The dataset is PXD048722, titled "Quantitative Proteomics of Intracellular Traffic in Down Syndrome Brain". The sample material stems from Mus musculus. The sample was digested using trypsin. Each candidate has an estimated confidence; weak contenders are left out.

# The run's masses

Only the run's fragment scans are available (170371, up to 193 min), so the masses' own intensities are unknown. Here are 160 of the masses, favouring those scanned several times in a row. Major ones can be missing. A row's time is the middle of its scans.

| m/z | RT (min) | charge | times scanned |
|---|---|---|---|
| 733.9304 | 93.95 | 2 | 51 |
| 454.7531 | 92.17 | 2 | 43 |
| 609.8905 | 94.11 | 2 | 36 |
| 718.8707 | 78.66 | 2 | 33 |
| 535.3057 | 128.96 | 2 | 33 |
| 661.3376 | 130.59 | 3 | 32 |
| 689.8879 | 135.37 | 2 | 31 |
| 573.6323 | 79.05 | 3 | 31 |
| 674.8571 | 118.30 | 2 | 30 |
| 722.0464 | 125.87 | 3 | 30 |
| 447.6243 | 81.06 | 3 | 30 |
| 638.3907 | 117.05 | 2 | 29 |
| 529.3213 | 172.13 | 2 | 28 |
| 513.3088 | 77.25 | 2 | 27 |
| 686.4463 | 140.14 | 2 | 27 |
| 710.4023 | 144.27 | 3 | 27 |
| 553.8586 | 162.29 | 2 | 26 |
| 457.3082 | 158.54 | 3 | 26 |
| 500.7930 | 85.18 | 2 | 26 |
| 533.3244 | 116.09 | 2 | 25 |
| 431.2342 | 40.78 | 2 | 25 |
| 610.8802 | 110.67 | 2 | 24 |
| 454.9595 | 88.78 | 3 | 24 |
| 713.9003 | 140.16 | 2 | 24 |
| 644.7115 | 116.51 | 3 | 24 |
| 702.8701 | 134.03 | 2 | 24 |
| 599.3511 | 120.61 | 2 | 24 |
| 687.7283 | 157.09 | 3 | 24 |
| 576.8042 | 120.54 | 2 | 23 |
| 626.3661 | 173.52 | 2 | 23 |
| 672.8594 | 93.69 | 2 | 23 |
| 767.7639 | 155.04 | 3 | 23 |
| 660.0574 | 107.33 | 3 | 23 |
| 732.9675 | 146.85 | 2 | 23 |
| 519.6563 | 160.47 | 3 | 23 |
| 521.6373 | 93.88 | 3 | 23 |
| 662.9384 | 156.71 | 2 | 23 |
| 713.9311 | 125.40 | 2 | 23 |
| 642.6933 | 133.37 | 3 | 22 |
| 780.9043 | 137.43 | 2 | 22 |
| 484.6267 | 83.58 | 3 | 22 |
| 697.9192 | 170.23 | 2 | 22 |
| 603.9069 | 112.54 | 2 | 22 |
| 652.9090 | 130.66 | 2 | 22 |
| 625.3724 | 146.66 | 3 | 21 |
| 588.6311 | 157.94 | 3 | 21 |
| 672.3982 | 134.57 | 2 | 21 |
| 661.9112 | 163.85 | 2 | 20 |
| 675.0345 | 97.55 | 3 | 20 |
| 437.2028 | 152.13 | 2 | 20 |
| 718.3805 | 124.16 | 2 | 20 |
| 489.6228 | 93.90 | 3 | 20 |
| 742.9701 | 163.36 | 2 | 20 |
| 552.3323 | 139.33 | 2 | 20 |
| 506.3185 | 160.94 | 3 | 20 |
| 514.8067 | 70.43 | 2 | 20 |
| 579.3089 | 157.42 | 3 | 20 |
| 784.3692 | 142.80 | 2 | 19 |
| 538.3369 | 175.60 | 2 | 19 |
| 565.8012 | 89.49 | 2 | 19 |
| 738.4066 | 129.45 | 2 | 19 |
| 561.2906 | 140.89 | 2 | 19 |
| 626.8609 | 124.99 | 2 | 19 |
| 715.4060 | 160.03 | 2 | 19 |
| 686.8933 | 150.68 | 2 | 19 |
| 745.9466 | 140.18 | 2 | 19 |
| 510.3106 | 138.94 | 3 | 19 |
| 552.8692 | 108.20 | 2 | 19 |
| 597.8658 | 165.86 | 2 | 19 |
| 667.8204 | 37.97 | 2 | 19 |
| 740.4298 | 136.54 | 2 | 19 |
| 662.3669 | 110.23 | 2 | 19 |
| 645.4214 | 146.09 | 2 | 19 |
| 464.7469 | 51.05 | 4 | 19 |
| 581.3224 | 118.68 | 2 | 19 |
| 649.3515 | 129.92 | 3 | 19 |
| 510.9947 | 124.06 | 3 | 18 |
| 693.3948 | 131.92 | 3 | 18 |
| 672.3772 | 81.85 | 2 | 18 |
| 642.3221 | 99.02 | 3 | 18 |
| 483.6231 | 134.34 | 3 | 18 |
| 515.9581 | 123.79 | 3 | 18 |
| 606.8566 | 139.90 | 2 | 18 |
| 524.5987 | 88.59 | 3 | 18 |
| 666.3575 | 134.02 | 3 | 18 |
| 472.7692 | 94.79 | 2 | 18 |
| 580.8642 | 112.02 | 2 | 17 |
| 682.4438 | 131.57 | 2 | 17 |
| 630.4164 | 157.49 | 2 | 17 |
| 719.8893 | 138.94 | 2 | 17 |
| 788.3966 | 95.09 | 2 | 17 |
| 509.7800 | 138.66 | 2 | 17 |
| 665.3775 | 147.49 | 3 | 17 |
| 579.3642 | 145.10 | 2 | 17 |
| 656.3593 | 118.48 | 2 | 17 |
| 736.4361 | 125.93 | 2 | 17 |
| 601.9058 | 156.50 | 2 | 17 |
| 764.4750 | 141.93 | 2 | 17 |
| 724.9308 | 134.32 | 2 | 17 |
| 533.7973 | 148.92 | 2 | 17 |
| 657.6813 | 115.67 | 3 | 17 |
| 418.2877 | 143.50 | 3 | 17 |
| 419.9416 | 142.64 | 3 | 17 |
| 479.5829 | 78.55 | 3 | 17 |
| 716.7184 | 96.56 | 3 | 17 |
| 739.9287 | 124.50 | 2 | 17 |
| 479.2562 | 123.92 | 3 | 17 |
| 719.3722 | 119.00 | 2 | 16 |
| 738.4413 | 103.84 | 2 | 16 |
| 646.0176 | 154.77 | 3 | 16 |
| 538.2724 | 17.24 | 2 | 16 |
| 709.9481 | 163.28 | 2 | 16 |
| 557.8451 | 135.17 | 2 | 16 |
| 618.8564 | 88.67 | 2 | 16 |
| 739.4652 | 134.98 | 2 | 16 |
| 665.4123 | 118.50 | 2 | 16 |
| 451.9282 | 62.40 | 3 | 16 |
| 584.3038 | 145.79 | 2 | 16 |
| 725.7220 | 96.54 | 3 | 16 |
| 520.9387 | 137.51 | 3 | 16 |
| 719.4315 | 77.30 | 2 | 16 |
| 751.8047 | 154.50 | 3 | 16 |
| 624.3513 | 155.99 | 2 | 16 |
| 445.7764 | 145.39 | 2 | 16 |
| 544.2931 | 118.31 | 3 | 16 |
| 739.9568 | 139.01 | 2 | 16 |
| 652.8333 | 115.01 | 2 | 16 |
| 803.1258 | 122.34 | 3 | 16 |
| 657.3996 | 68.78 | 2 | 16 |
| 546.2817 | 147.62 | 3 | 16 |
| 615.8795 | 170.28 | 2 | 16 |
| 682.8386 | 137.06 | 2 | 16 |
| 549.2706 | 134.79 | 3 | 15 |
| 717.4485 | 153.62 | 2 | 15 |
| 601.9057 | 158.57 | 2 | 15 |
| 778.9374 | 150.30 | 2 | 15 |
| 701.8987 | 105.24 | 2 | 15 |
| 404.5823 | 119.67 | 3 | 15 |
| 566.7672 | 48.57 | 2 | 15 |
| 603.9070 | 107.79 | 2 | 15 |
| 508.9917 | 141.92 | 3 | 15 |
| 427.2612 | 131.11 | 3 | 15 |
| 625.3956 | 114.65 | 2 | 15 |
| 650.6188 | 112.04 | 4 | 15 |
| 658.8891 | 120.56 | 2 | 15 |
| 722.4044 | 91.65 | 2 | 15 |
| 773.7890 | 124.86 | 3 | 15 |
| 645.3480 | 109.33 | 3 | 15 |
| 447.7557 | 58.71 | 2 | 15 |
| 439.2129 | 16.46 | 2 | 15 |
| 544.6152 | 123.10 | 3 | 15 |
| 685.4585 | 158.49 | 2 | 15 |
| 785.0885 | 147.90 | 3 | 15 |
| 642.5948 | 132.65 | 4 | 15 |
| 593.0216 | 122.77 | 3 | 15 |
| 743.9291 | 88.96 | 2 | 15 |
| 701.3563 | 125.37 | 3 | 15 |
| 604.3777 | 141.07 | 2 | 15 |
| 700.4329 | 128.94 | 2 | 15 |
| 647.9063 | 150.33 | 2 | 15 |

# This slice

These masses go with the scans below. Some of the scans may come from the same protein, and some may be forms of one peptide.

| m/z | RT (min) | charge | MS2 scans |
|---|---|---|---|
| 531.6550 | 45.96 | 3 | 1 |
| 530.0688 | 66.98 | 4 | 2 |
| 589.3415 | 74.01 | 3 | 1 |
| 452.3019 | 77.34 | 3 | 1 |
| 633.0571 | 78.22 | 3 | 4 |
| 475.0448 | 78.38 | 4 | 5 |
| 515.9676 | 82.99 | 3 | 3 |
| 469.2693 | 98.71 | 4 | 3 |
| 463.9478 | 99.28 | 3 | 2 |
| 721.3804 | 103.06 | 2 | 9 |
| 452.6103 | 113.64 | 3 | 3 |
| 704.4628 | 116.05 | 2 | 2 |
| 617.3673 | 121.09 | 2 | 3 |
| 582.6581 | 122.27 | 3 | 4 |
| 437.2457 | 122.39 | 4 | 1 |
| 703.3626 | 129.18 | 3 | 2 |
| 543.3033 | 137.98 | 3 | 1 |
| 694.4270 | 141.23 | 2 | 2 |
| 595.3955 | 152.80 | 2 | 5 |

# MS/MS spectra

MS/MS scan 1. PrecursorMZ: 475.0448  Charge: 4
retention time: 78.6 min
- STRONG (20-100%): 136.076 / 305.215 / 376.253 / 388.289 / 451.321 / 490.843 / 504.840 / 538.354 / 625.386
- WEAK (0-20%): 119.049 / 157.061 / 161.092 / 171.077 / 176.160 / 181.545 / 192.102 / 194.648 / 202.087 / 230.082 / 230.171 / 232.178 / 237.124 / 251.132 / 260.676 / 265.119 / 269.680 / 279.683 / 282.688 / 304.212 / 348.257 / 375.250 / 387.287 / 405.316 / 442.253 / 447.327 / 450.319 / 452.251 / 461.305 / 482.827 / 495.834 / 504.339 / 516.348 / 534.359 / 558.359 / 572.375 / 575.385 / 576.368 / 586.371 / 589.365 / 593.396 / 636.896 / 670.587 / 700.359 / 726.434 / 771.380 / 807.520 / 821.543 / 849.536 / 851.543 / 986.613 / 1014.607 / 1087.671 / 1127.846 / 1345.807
Candidates: {"[TMTpro]-AVTK[TMTpro]YTSSK[TMTpro]": "99%"}
From: Histone H2B type 1-C/E/G (H2bc4, Q6ZWY9) (or a close relative)
Explained peaks:
mz,ion
136.076,Y immonium
237.124,YT-CO internal
260.676,y2-H2O^2
265.119,YT internal
269.680,y2^2
305.215,tag ion
348.257,a1
376.253,b1
447.327,a2
451.321,y1
495.834,b4-H2O^2
504.840,b4^2
516.348,TK[TMTpro]-H2O internal
534.359,TK[TMTpro] internal
538.354,y2
558.359,b3-H2O
576.368,b3
586.371,b5^2
625.386,y3
636.896,b6^2
726.434,y4

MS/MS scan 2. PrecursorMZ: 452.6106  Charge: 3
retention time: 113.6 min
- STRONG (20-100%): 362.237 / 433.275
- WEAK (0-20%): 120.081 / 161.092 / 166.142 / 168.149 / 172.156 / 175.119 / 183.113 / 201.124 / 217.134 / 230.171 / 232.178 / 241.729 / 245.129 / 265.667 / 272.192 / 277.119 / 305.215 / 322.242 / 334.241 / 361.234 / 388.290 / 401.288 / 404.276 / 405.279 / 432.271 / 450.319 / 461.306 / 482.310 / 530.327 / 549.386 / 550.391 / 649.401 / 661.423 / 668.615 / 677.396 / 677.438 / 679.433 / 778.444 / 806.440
Candidates: {"[TMTpro]-GAPFEVK[TMTpro]": "98%"}
From: Aminoacyl tRNA synthase complex-interacting multifunctional protein 1 (Aimp1, P31230)
Explained peaks:
mz,ion
120.081,F immonium
217.134,PF-CO internal
245.129,PF internal
277.119,FE internal
305.215,tag ion
334.241,a1
362.237,b1
405.279,a2
433.275,b2
530.327,b3
550.391,y2
649.401,a4
661.423,y3-H2O
677.396,b4
679.433,y3
778.444,a5
806.440,b5

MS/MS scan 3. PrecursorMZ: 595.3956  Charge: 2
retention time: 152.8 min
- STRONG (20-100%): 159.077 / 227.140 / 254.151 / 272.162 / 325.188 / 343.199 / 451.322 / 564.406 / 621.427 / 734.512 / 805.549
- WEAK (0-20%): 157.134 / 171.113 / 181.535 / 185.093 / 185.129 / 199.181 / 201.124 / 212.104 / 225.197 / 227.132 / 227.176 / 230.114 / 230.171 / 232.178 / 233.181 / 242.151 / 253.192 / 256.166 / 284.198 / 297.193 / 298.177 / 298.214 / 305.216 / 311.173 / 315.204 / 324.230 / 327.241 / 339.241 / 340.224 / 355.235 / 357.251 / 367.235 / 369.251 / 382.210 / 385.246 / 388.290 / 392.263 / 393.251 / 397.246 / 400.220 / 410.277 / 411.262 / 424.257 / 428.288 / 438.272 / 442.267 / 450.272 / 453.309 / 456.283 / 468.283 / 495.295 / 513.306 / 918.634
Candidates: {"TGIQILLK[TMTpro]": "98%"}
From: Clustered mitochondria protein homolog (Cluh, Q5SW19)
Explained peaks:
mz,ion
159.077,b2
254.151,b3-H2O
272.162,b3
305.216,tag ion
355.235,IQI internal
382.210,b4-H2O
400.220,b4
451.322,y1
495.295,b5-H2O
513.306,b5
564.406,y2
918.634,y5

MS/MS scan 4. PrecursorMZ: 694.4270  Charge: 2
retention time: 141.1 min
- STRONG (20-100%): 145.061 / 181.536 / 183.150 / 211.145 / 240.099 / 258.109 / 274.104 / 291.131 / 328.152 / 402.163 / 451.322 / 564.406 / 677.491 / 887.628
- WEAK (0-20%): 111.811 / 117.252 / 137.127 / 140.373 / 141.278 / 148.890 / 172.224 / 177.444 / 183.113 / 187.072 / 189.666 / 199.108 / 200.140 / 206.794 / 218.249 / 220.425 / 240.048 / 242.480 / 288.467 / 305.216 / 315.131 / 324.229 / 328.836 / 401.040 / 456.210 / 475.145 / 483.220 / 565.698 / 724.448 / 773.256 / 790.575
Candidates: {"SGEQVPLLLK[TMTpro]": "99%"}
From: Vacuolar protein sorting-associated protein 16 homolog (Vps16, Q920Q4)
Explained peaks:
mz,ion
145.061,b2
183.150,PL-CO internal
187.072,GE internal
211.145,PL internal
240.099,EQ-H2O internal
258.109,EQ internal
274.104,b3
305.216,tag ion
315.131,GEQ internal
324.229,PLL internal
402.163,b4
451.322,y1
483.220,b5-H2O
564.406,y2
677.491,y3
790.575,y4
887.628,y5

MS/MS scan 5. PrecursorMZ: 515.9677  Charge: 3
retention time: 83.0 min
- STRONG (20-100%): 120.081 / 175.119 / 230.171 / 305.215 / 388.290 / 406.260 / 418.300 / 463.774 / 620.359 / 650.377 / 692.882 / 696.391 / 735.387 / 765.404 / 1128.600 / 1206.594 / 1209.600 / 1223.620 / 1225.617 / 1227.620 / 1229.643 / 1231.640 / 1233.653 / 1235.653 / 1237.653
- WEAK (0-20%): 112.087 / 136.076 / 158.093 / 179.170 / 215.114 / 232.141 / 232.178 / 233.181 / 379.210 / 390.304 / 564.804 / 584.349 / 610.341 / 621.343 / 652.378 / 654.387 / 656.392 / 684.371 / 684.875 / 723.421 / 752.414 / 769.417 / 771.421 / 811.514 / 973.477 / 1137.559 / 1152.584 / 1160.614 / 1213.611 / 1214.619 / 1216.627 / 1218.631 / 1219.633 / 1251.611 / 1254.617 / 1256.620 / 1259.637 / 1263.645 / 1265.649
Candidates: {"[TMTpro]-ISDDK[TMTpro]FGR": "99%"}
From: Coatomer subunit delta (Arcn1, Q5XJY5)
Explained peaks:
mz,ion
112.087,R-NH3 immonium
120.081,F immonium
158.093,y1-NH3
175.119,y1
215.114,y2-NH3
232.141,y2
305.215,tag ion
379.210,y3
390.304,a1
406.260,y4^2
418.300,b1
463.774,y5^2
564.804,y7^2
584.349,b5^2
620.359,b3
735.387,b4
811.514,y4
1128.600,y7

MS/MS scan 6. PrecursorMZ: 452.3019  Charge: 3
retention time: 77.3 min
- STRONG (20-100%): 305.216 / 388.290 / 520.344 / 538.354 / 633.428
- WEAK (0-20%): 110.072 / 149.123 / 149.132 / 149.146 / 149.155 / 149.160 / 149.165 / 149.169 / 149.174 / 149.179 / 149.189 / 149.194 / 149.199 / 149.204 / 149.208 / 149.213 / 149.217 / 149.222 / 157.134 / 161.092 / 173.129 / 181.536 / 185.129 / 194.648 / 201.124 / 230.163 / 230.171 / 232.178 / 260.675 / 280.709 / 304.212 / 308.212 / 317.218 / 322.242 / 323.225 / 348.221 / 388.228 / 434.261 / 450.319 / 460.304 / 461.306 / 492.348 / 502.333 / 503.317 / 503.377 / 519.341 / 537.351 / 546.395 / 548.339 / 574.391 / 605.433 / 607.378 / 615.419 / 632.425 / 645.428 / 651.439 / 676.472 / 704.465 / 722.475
Candidates: {"SK[TMTpro]LALSK[TMTpro]": "80%"}
From: Vacuolar protein sorting-associated protein 16 homolog (Vps16, Q920Q4), if the peptide is right
Explained peaks:
mz,ion
157.134,LA-CO internal
173.129,LS-CO internal
185.129,LA internal
201.124,LS internal
260.675,b2^2
305.216,tag ion
308.212,b3-H2O^2
317.218,b3^2
492.348,a2
502.333,b2-H2O
503.317,b2-NH3
520.344,b2
538.354,y2
546.395,K[TMTpro]L internal
605.433,a3
615.419,b3-H2O
633.428,b3
651.439,y3
676.472,a4
704.465,b4
722.475,y4

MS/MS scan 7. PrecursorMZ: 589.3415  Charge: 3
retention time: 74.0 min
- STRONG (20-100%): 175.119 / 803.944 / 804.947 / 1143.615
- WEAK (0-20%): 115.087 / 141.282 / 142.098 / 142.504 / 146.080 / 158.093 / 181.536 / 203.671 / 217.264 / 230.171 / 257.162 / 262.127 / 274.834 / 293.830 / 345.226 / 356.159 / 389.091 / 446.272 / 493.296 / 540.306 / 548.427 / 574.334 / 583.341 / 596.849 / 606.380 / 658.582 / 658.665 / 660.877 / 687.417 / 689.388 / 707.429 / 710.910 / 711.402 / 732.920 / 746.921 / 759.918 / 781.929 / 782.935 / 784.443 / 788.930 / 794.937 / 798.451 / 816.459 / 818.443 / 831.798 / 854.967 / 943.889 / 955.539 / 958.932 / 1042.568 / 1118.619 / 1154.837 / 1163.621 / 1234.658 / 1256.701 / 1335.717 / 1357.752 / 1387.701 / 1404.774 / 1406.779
Candidates: {"[TMTpro]-STITSREIQTAVR": "99%"}
From: Histone H2B type 1-C/E/G (H2bc4, Q6ZWY9) (or a close relative)
Explained peaks:
mz,ion
158.093,y1-NH3
175.119,y1
257.162,y2-NH3
345.226,y3
446.272,y4
493.296,b2
540.306,b7^2
574.334,y5
583.341,parent-H2O^3
596.849,b8^2
606.380,b3
660.877,b9^2
687.417,y6
707.429,b4
711.402,b10^2
746.921,b11^2
798.451,y7-H2O
816.459,y7
955.539,y8-NH3
1042.568,y9-NH3
1143.615,y10-NH3
1256.701,y11-NH3
1357.752,y12-NH3
1404.774,b10-NH3

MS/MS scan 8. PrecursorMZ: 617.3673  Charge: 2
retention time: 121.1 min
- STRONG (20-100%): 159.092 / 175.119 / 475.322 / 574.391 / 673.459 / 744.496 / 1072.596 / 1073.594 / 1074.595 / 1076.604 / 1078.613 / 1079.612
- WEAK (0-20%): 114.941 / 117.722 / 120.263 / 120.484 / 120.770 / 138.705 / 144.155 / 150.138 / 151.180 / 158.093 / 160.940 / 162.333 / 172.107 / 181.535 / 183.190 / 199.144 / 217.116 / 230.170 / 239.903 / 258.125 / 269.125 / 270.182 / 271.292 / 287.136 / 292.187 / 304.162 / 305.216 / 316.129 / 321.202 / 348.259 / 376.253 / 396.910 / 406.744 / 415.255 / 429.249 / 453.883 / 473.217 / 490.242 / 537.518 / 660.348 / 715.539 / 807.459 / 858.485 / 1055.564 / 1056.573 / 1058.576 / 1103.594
Candidates: {"[TMTpro]-AVVVAWER": "99%"}
From: Vacuolar protein sorting-associated protein 16 homolog (Vps16, Q920Q4)
Explained peaks:
mz,ion
158.093,y1-NH3
159.092,W immonium
175.119,y1
270.182,VVA internal
287.136,y2-NH3
304.162,y2
305.216,tag ion
348.259,a1
376.253,b1
473.217,y3-NH3
475.322,b2
490.242,y3
574.391,b3
660.348,y5
673.459,b4
744.496,b5
858.485,y7

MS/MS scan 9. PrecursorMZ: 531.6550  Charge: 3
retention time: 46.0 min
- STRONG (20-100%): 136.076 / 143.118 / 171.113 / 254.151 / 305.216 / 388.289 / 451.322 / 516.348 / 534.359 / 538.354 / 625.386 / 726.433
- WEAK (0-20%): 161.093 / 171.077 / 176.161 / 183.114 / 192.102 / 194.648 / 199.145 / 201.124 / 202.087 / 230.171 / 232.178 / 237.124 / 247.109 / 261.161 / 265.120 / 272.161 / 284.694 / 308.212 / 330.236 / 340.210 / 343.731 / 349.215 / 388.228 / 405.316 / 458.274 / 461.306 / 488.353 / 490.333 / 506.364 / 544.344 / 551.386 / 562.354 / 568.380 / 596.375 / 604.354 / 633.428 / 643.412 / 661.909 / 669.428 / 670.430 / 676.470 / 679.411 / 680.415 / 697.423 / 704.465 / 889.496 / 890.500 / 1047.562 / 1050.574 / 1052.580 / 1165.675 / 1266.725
Relative to scan 1, the neutral mass is about 304.21 Da lighter. Recurring here: scan 1's y1, y2, y3 and y4. Moved by the same mass: that scan's b3 to 272.161.
Candidates: {"AVTK[TMTpro]YTSSK[TMTpro]": "99%"}
From: Histone H2B type 1-C/E/G (H2bc4, Q6ZWY9) (or a close relative)
Explained peaks:
mz,ion
136.076,Y immonium
143.118,a2
171.113,b2
183.114,VT-H2O internal
201.124,VT internal
237.124,YT-CO internal
247.109,YT-H2O internal
254.151,b3-H2O
265.120,YT internal
272.161,b3
305.216,tag ion
343.731,b4-H2O^2
451.322,y1
506.364,TK[TMTpro]-CO internal
516.348,TK[TMTpro]-H2O internal
534.359,TK[TMTpro] internal
538.354,y2
568.380,K[TMTpro]Y-CO internal
596.375,K[TMTpro]Y internal
625.386,y3
633.428,VTK[TMTpro] internal
676.470,a4
679.411,TK[TMTpro]Y-H2O internal
697.423,TK[TMTpro]Y internal
704.465,b4
726.433,y4
889.496,y5

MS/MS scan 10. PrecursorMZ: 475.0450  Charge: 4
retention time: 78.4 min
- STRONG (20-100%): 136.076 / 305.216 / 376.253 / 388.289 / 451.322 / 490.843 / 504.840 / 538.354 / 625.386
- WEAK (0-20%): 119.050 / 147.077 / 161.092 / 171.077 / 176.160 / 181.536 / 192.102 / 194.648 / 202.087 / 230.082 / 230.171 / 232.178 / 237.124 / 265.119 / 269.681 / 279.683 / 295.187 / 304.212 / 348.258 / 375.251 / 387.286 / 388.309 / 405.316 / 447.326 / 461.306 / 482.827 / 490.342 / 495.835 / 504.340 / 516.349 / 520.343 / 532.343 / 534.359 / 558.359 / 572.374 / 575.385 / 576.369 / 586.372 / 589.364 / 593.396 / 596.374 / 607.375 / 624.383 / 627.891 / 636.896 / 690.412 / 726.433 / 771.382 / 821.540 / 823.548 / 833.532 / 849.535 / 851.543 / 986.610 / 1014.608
The same precursor as scan 1 and at about the same time. Recurring here: that scan's b4^2, b5^2, b6^2, y1, y2, y2^2, y3 and y4.
Candidates: {"[TMTpro]-AVTK[TMTpro]YTSSK[TMTpro]": "99%"}
From: Histone H2B type 1-C/E/G (H2bc4, Q6ZWY9) (or a close relative)
Explained peaks:
mz,ion
136.076,Y immonium
237.124,YT-CO internal
265.119,YT internal
269.681,y2^2
305.216,tag ion
348.258,a1
376.253,b1
447.326,a2
451.322,y1
495.835,b4-H2O^2
504.840,b4^2
516.349,TK[TMTpro]-H2O internal
520.343,y2-H2O
534.359,TK[TMTpro] internal
538.354,y2
558.359,b3-H2O
576.369,b3
586.372,b5^2
596.374,K[TMTpro]Y internal
607.375,y3-H2O
625.386,y3
627.891,b6-H2O^2
636.896,b6^2
726.433,y4

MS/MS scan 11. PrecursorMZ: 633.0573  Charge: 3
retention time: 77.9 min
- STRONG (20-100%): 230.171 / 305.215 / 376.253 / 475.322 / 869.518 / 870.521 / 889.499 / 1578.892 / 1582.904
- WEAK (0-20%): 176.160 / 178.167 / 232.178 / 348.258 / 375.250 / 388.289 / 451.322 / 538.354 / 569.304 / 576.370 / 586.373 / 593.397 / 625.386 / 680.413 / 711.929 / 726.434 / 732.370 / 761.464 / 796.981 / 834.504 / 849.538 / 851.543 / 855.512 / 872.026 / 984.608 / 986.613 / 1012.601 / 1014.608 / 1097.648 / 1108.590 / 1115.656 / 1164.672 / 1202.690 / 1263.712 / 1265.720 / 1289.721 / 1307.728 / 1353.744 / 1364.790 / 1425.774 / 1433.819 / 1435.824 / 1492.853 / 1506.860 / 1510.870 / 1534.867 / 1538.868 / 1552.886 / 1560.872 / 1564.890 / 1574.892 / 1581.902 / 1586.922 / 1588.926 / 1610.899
The same neutral mass as scan 1, at another charge. Shared peaks include scan 1's b1, b3, b5^2, y1, y2, y3 and y4.
Candidates: {"[TMTpro]-AVTK[TMTpro]YTSSK[TMTpro]": "99%"}
From: Histone H2B type 1-C/E/G (H2bc4, Q6ZWY9) (or a close relative)
Explained peaks:
mz,ion
305.215,tag ion
348.258,a1
376.253,b1
451.322,y1
475.322,b2
538.354,y2
576.370,b3
586.373,b5^2
625.386,y3
680.413,b7^2
711.929,y7^2
726.434,y4
761.464,y8^2
889.499,y5

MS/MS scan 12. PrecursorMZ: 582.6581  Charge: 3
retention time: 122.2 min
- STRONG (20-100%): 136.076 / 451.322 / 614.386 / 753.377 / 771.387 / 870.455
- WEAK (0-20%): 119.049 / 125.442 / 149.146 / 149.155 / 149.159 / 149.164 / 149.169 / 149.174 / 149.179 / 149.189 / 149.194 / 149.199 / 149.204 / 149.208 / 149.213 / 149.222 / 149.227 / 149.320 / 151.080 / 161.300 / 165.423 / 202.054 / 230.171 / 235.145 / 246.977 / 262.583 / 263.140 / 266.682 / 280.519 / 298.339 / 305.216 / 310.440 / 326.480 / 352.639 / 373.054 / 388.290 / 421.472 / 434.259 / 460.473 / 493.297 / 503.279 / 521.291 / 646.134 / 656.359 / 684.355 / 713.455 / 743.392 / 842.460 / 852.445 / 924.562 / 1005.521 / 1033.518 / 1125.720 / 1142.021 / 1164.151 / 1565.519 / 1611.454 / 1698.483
Candidates: {"[TMTpro]-ESYSVYVYK[TMTpro]": "99%"}
From: Histone H2B type 1-C/E/G (H2bc4, Q6ZWY9) (or a close relative)
Explained peaks:
mz,ion
136.076,Y immonium
235.145,VY-CO internal
263.140,VY internal
305.216,tag ion
434.259,b1
451.322,y1
493.297,a2
503.279,b2-H2O
521.291,b2
614.386,y2
656.359,a3
684.355,b3
713.455,y3
743.392,a4
753.377,b4-H2O
771.387,b4
842.460,a5
852.445,b5-H2O
870.455,b5
1005.521,a6
1033.518,b6

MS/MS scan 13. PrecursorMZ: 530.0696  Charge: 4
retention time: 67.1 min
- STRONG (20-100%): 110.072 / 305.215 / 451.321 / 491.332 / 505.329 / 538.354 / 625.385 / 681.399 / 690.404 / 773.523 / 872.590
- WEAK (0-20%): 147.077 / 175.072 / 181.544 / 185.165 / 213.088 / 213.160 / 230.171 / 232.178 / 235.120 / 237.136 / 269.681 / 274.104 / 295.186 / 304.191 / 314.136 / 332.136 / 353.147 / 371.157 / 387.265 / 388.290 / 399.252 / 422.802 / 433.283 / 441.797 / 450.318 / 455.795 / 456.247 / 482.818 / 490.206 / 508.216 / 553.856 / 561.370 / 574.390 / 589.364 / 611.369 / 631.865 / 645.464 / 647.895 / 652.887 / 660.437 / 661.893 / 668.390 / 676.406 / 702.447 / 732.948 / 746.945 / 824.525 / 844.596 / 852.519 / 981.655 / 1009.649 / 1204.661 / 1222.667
Candidates: {"VLK[TMTpro]QVHPDTGISSK[TMTpro]": "99%"}
From: Histone H2B type 1-C/E/G (H2bc4, Q6ZWY9) (or a close relative)
Explained peaks:
mz,ion
110.072,H immonium
147.077,SS-CO internal
175.072,SS internal
185.165,a2
213.088,PD internal
213.160,b2
235.120,HP internal
237.136,VH internal
269.681,y2^2
274.104,DTG internal
304.191,y3-H2O^2
305.215,tag ion
314.136,PDT internal
371.157,PDTG internal
387.265,b4^2
451.321,y1
505.329,b6^2
538.354,y2
553.856,b7^2
561.370,K[TMTpro]Q internal
611.369,b8^2
625.385,y3
645.464,b3
652.887,b9-H2O^2
660.437,K[TMTpro]QV internal
661.893,b9^2
681.399,b10-H2O^2
690.404,b10^2
746.945,b11^2
773.523,b4
844.596,a5
872.590,b5
981.655,a6
1009.649,b6

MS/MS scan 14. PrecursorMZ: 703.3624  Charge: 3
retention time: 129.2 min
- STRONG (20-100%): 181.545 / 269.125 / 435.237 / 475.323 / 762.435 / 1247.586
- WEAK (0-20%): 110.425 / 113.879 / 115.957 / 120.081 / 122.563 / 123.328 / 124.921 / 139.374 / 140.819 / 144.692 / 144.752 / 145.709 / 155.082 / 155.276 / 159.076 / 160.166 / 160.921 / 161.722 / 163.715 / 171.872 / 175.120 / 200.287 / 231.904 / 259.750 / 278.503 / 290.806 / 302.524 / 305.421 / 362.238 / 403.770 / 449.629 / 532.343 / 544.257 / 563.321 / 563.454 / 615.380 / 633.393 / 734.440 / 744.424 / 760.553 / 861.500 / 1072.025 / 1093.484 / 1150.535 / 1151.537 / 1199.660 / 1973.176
Candidates: {"[TMTpro]-GLGTEVPGNFQGPDPYR": "99%"}
From: Transmembrane protein 205 (Tmem205, Q91XE8)
Explained peaks:
mz,ion
120.081,F immonium
155.082,PG internal
159.076,GT internal
175.120,y1
269.125,PGN internal
362.238,b1
435.237,y3
475.323,b2
532.343,b3
544.257,PGNFQ internal
615.380,b4-H2O
633.393,b4
734.440,a5
744.424,b5-H2O
762.435,b5
861.500,b6
1150.535,y10
1151.537,y10 13C
1247.586,y11

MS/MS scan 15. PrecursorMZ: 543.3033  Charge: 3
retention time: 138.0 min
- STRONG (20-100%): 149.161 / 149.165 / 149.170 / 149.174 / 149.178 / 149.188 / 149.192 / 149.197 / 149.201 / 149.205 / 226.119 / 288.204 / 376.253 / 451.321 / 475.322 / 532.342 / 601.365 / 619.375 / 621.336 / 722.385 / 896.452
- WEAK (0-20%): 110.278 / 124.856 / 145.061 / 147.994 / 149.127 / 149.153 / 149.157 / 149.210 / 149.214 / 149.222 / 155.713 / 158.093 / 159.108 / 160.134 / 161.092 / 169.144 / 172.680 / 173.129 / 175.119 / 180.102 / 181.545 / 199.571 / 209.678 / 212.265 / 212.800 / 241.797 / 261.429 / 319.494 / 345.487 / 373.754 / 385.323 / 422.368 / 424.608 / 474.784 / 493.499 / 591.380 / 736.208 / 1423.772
Candidates: {"[TMTpro]-AVGSISSTAFDIR": "99%"}
From: Clustered mitochondria protein homolog (Cluh, Q5SW19)
Explained peaks:
mz,ion
158.093,y1-NH3
175.119,y1
288.204,y2
376.253,b1
475.322,b2
532.342,b3
591.380,a4
601.365,b4-H2O
619.375,b4
621.336,y5
722.385,y6
896.452,y8

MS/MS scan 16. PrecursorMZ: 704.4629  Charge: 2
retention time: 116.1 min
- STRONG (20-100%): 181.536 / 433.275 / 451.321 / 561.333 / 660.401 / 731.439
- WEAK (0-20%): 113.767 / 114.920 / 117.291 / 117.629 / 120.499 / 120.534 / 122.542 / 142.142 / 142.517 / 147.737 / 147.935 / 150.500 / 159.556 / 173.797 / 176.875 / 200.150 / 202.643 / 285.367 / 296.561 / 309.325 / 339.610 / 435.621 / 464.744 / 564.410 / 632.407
Candidates: {"[TMTpro]-QQVALLK[TMTpro]": "95%"}
From: Aminoacyl tRNA synthase complex-interacting multifunctional protein 1 (Aimp1, P31230)
Explained peaks:
mz,ion
433.275,b1
451.321,y1
561.333,b2
564.410,y2
632.407,a3
660.401,b3
731.439,b4

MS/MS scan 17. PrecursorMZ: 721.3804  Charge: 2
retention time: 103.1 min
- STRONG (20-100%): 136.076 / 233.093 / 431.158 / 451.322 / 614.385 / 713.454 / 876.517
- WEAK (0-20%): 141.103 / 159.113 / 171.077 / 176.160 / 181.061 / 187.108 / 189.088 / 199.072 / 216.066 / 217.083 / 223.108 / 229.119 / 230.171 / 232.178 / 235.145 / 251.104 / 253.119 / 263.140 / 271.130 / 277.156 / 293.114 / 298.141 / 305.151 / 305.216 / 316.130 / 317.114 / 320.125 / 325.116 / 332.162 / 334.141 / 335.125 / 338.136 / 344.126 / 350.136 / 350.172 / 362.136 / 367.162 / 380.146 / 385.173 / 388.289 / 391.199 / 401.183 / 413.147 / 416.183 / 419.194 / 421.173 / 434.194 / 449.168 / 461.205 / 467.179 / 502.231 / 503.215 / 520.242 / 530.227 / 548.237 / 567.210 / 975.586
Against scan 12, this peptide measures about 304.21 Da lighter. Shared peaks include that scan's y1, y2 and y3. Shifted by that mass: scan 12's b2 to 217.083, b3 to 380.146, b4 to 467.179.
Candidates: {"ESYSVYVYK[TMTpro]": "99%"}
From: Histone H2B type 1-C/E/G (H2bc4, Q6ZWY9) (or a close relative)
Explained peaks:
mz,ion
136.076,Y immonium
159.113,SV-CO internal
187.108,SV internal
189.088,a2
199.072,b2-H2O
217.083,b2
223.108,SY-CO internal
233.093,SY-H2O internal
235.145,VY-CO internal
251.104,SY internal
263.140,VY internal
305.216,tag ion
320.125,SYS-H2O internal
332.162,YSV-H2O internal
338.136,SYS internal
350.172,YSV internal
362.136,b3-H2O
380.146,b3
449.168,b4-H2O
451.322,y1
467.179,b4
548.237,b5-H2O
614.385,y2
713.454,y3
876.517,y4
975.586,y5

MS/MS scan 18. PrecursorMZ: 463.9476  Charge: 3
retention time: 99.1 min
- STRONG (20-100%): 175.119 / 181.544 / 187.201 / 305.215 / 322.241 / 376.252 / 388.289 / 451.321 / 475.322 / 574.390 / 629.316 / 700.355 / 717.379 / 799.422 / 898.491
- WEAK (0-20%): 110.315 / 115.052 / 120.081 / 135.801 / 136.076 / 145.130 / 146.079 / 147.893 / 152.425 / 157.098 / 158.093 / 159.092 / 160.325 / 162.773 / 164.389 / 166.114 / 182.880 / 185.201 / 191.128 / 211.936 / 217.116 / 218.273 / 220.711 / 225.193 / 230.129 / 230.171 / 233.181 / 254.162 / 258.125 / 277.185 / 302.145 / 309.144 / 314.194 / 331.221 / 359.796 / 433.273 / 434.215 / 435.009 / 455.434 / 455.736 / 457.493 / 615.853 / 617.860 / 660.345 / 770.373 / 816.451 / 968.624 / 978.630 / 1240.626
Against scan 8, this peptide measures about 156.10 Da heavier. Recurring here: scan 8's b1, b2, b3 and y1. Shifted by that mass: scan 8's y5 to 816.451 (y6 here).
Candidates: {"[TMTpro]-AVVVAWERR": "99%"}
From: Vacuolar protein sorting-associated protein 16 homolog (Vps16, Q920Q4)
Explained peaks:
mz,ion
158.093,y1-NH3
159.092,W immonium
166.114,y2^2
175.119,y1
305.215,tag ion
314.194,y2-NH3
331.221,y2
376.252,b1
475.322,b2
574.390,b3
629.316,y4-NH3
700.355,y5-NH3
717.379,y5
799.422,y6-NH3
816.451,y6
898.491,y7-NH3

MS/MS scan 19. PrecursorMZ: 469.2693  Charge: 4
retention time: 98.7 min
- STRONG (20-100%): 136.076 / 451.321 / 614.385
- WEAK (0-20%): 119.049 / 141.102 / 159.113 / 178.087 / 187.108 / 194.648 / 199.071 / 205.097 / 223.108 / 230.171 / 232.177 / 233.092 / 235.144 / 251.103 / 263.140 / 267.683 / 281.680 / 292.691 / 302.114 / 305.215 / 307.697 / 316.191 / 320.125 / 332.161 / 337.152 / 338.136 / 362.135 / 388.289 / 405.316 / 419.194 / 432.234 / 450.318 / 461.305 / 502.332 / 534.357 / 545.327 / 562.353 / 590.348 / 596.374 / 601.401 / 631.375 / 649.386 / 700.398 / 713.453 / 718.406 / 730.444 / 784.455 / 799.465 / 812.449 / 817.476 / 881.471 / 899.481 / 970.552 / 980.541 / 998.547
Relative to scan 12, this peptide measures about 128.10 Da heavier. Recurring here: that scan's y1, y2 and y3. Shifted by that mass: that scan's b1 to 562.353 (b2 here), b2 to 649.386 (b3 here), b3 to 812.449 (b4 here), b4 to 899.481 (b5 here), b5 to 998.547 (b6 here).
Candidates: {"K[TMTpro]ESYSVYVYK[TMTpro]": "85%", "[TMTpro]-KESYSVYVYK[TMTpro]": "15%"}
Too few site-determining ions to place the modification firmly.
From: Histone H2B type 1-C/E/G (H2bc4, Q6ZWY9) (or a close relative)
Explained peaks for the leading candidate:
mz,ion
136.076,Y immonium
159.113,SV-CO internal
187.108,SV internal
223.108,SY-CO internal
233.092,SY-H2O internal
235.144,VY-CO internal
251.103,SY internal
263.140,VY internal
281.680,b2^2
305.215,tag ion
307.697,y2^2
316.191,b3-H2O^2
320.125,SYS-H2O internal
338.136,SYS internal
405.316,a1
451.321,y1
534.357,a2
545.327,b2-NH3
562.353,b2
596.374,y2-H2O
614.385,y2
631.375,b3-H2O
649.386,b3
713.453,y3
784.455,a4
812.449,b4
881.471,b5-H2O
899.481,b5
970.552,a6
980.541,b6-H2O
998.547,b6

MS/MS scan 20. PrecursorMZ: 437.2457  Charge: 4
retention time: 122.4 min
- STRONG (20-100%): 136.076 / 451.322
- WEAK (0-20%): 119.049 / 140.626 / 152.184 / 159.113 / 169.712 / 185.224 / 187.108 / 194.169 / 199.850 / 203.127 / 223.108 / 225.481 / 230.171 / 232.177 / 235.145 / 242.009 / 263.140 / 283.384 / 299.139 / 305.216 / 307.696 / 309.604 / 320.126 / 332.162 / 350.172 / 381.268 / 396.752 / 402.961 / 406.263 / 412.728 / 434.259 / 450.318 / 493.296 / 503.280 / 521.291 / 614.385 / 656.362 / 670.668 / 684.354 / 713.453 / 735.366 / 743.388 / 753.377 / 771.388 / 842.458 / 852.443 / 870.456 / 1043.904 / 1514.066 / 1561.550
The same neutral mass as scan 12, in a different charge state and at about the same time. Recurring here: that scan's b1, b2, b3, b4, b5, y1, y2 and y3.
Candidates: {"[TMTpro]-ESYSVYVYK[TMTpro]": "99%"}
From: Histone H2B type 1-C/E/G (H2bc4, Q6ZWY9) (or a close relative)
Explained peaks:
mz,ion
136.076,Y immonium
159.113,SV-CO internal
187.108,SV internal
235.145,VY-CO internal
263.140,VY internal
305.216,tag ion
307.696,y2^2
332.162,YSV-H2O internal
350.172,YSV internal
406.263,a1
434.259,b1
451.322,y1
493.296,a2
503.280,b2-H2O
521.291,b2
614.385,y2
656.362,a3
684.354,b3
713.453,y3
743.388,a4
753.377,b4-H2O
771.388,b4
842.458,a5
852.443,b5-H2O
870.456,b5

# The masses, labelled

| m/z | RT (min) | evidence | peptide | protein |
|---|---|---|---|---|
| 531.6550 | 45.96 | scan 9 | AVTK[TMTpro]YTSSK[TMTpro] | H2bc4 (or a close relative) |
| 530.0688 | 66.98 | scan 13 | VLK[TMTpro]QVHPDTGISSK[TMTpro] | H2bc4 (or a close relative) |
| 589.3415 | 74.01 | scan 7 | [TMTpro]-STITSREIQTAVR | H2bc4 (or a close relative) |
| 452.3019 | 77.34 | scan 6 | SK[TMTpro]LALSK[TMTpro] (uncertain) | Vps16, if the peptide is right |
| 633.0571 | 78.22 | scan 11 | [TMTpro]-AVTK[TMTpro]YTSSK[TMTpro] | H2bc4 (or a close relative) |
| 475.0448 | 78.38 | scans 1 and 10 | [TMTpro]-AVTK[TMTpro]YTSSK[TMTpro] | H2bc4 (or a close relative) |
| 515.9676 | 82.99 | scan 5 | [TMTpro]-ISDDK[TMTpro]FGR | Arcn1 |
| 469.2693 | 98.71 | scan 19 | K[TMTpro]ESYSVYVYK[TMTpro] (site uncertain) | H2bc4 (or a close relative) |
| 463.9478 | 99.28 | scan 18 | [TMTpro]-AVVVAWERR | Vps16 |
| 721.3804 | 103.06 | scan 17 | ESYSVYVYK[TMTpro] | H2bc4 (or a close relative) |
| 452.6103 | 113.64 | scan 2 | [TMTpro]-GAPFEVK[TMTpro] | Aimp1 |
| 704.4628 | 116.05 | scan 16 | [TMTpro]-QQVALLK[TMTpro] | Aimp1 |
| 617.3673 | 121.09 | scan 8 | [TMTpro]-AVVVAWER | Vps16 |
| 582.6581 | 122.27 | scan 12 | [TMTpro]-ESYSVYVYK[TMTpro] | H2bc4 (or a close relative) |
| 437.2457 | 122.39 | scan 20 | [TMTpro]-ESYSVYVYK[TMTpro] | H2bc4 (or a close relative) |
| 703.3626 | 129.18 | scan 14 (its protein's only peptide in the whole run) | [TMTpro]-GLGTEVPGNFQGPDPYR | Tmem205 (rests on one peptide) |
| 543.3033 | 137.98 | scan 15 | [TMTpro]-AVGSISSTAFDIR | Cluh |
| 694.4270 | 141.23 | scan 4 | SGEQVPLLLK[TMTpro] | Vps16 |
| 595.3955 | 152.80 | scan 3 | TGIQILLK[TMTpro] | Cluh |

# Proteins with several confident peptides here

- Scans 1, 7, 9, 10, 11, 12, 13, 17, 19 and 20: 5 peptides of Histone H2B type 1-C/E/G (H2bc4, Q6ZWY9). These scans cover residues 35-58, 88-100 and 118-126 of its 126 residues. Each could also come from a close relative.
- Scans 2 and 16: 2 peptides of Aminoacyl tRNA synthase complex-interacting multifunctional protein 1 (Aimp1, P31230). These scans cover residues 27-33 and 288-294 of its 310 residues.
- Scans 3 and 15: 2 peptides of Clustered mitochondria protein homolog (Cluh, Q5SW19). These scans cover residues 706-718 and 939-946 of its 1315 residues.
- Scans 4, 8 and 18: 3 peptides of Vacuolar protein sorting-associated protein 16 homolog (Vps16, Q920Q4). These scans cover residues 280-288 and 545-554 of its 839 residues. Scan 6 may belong here too.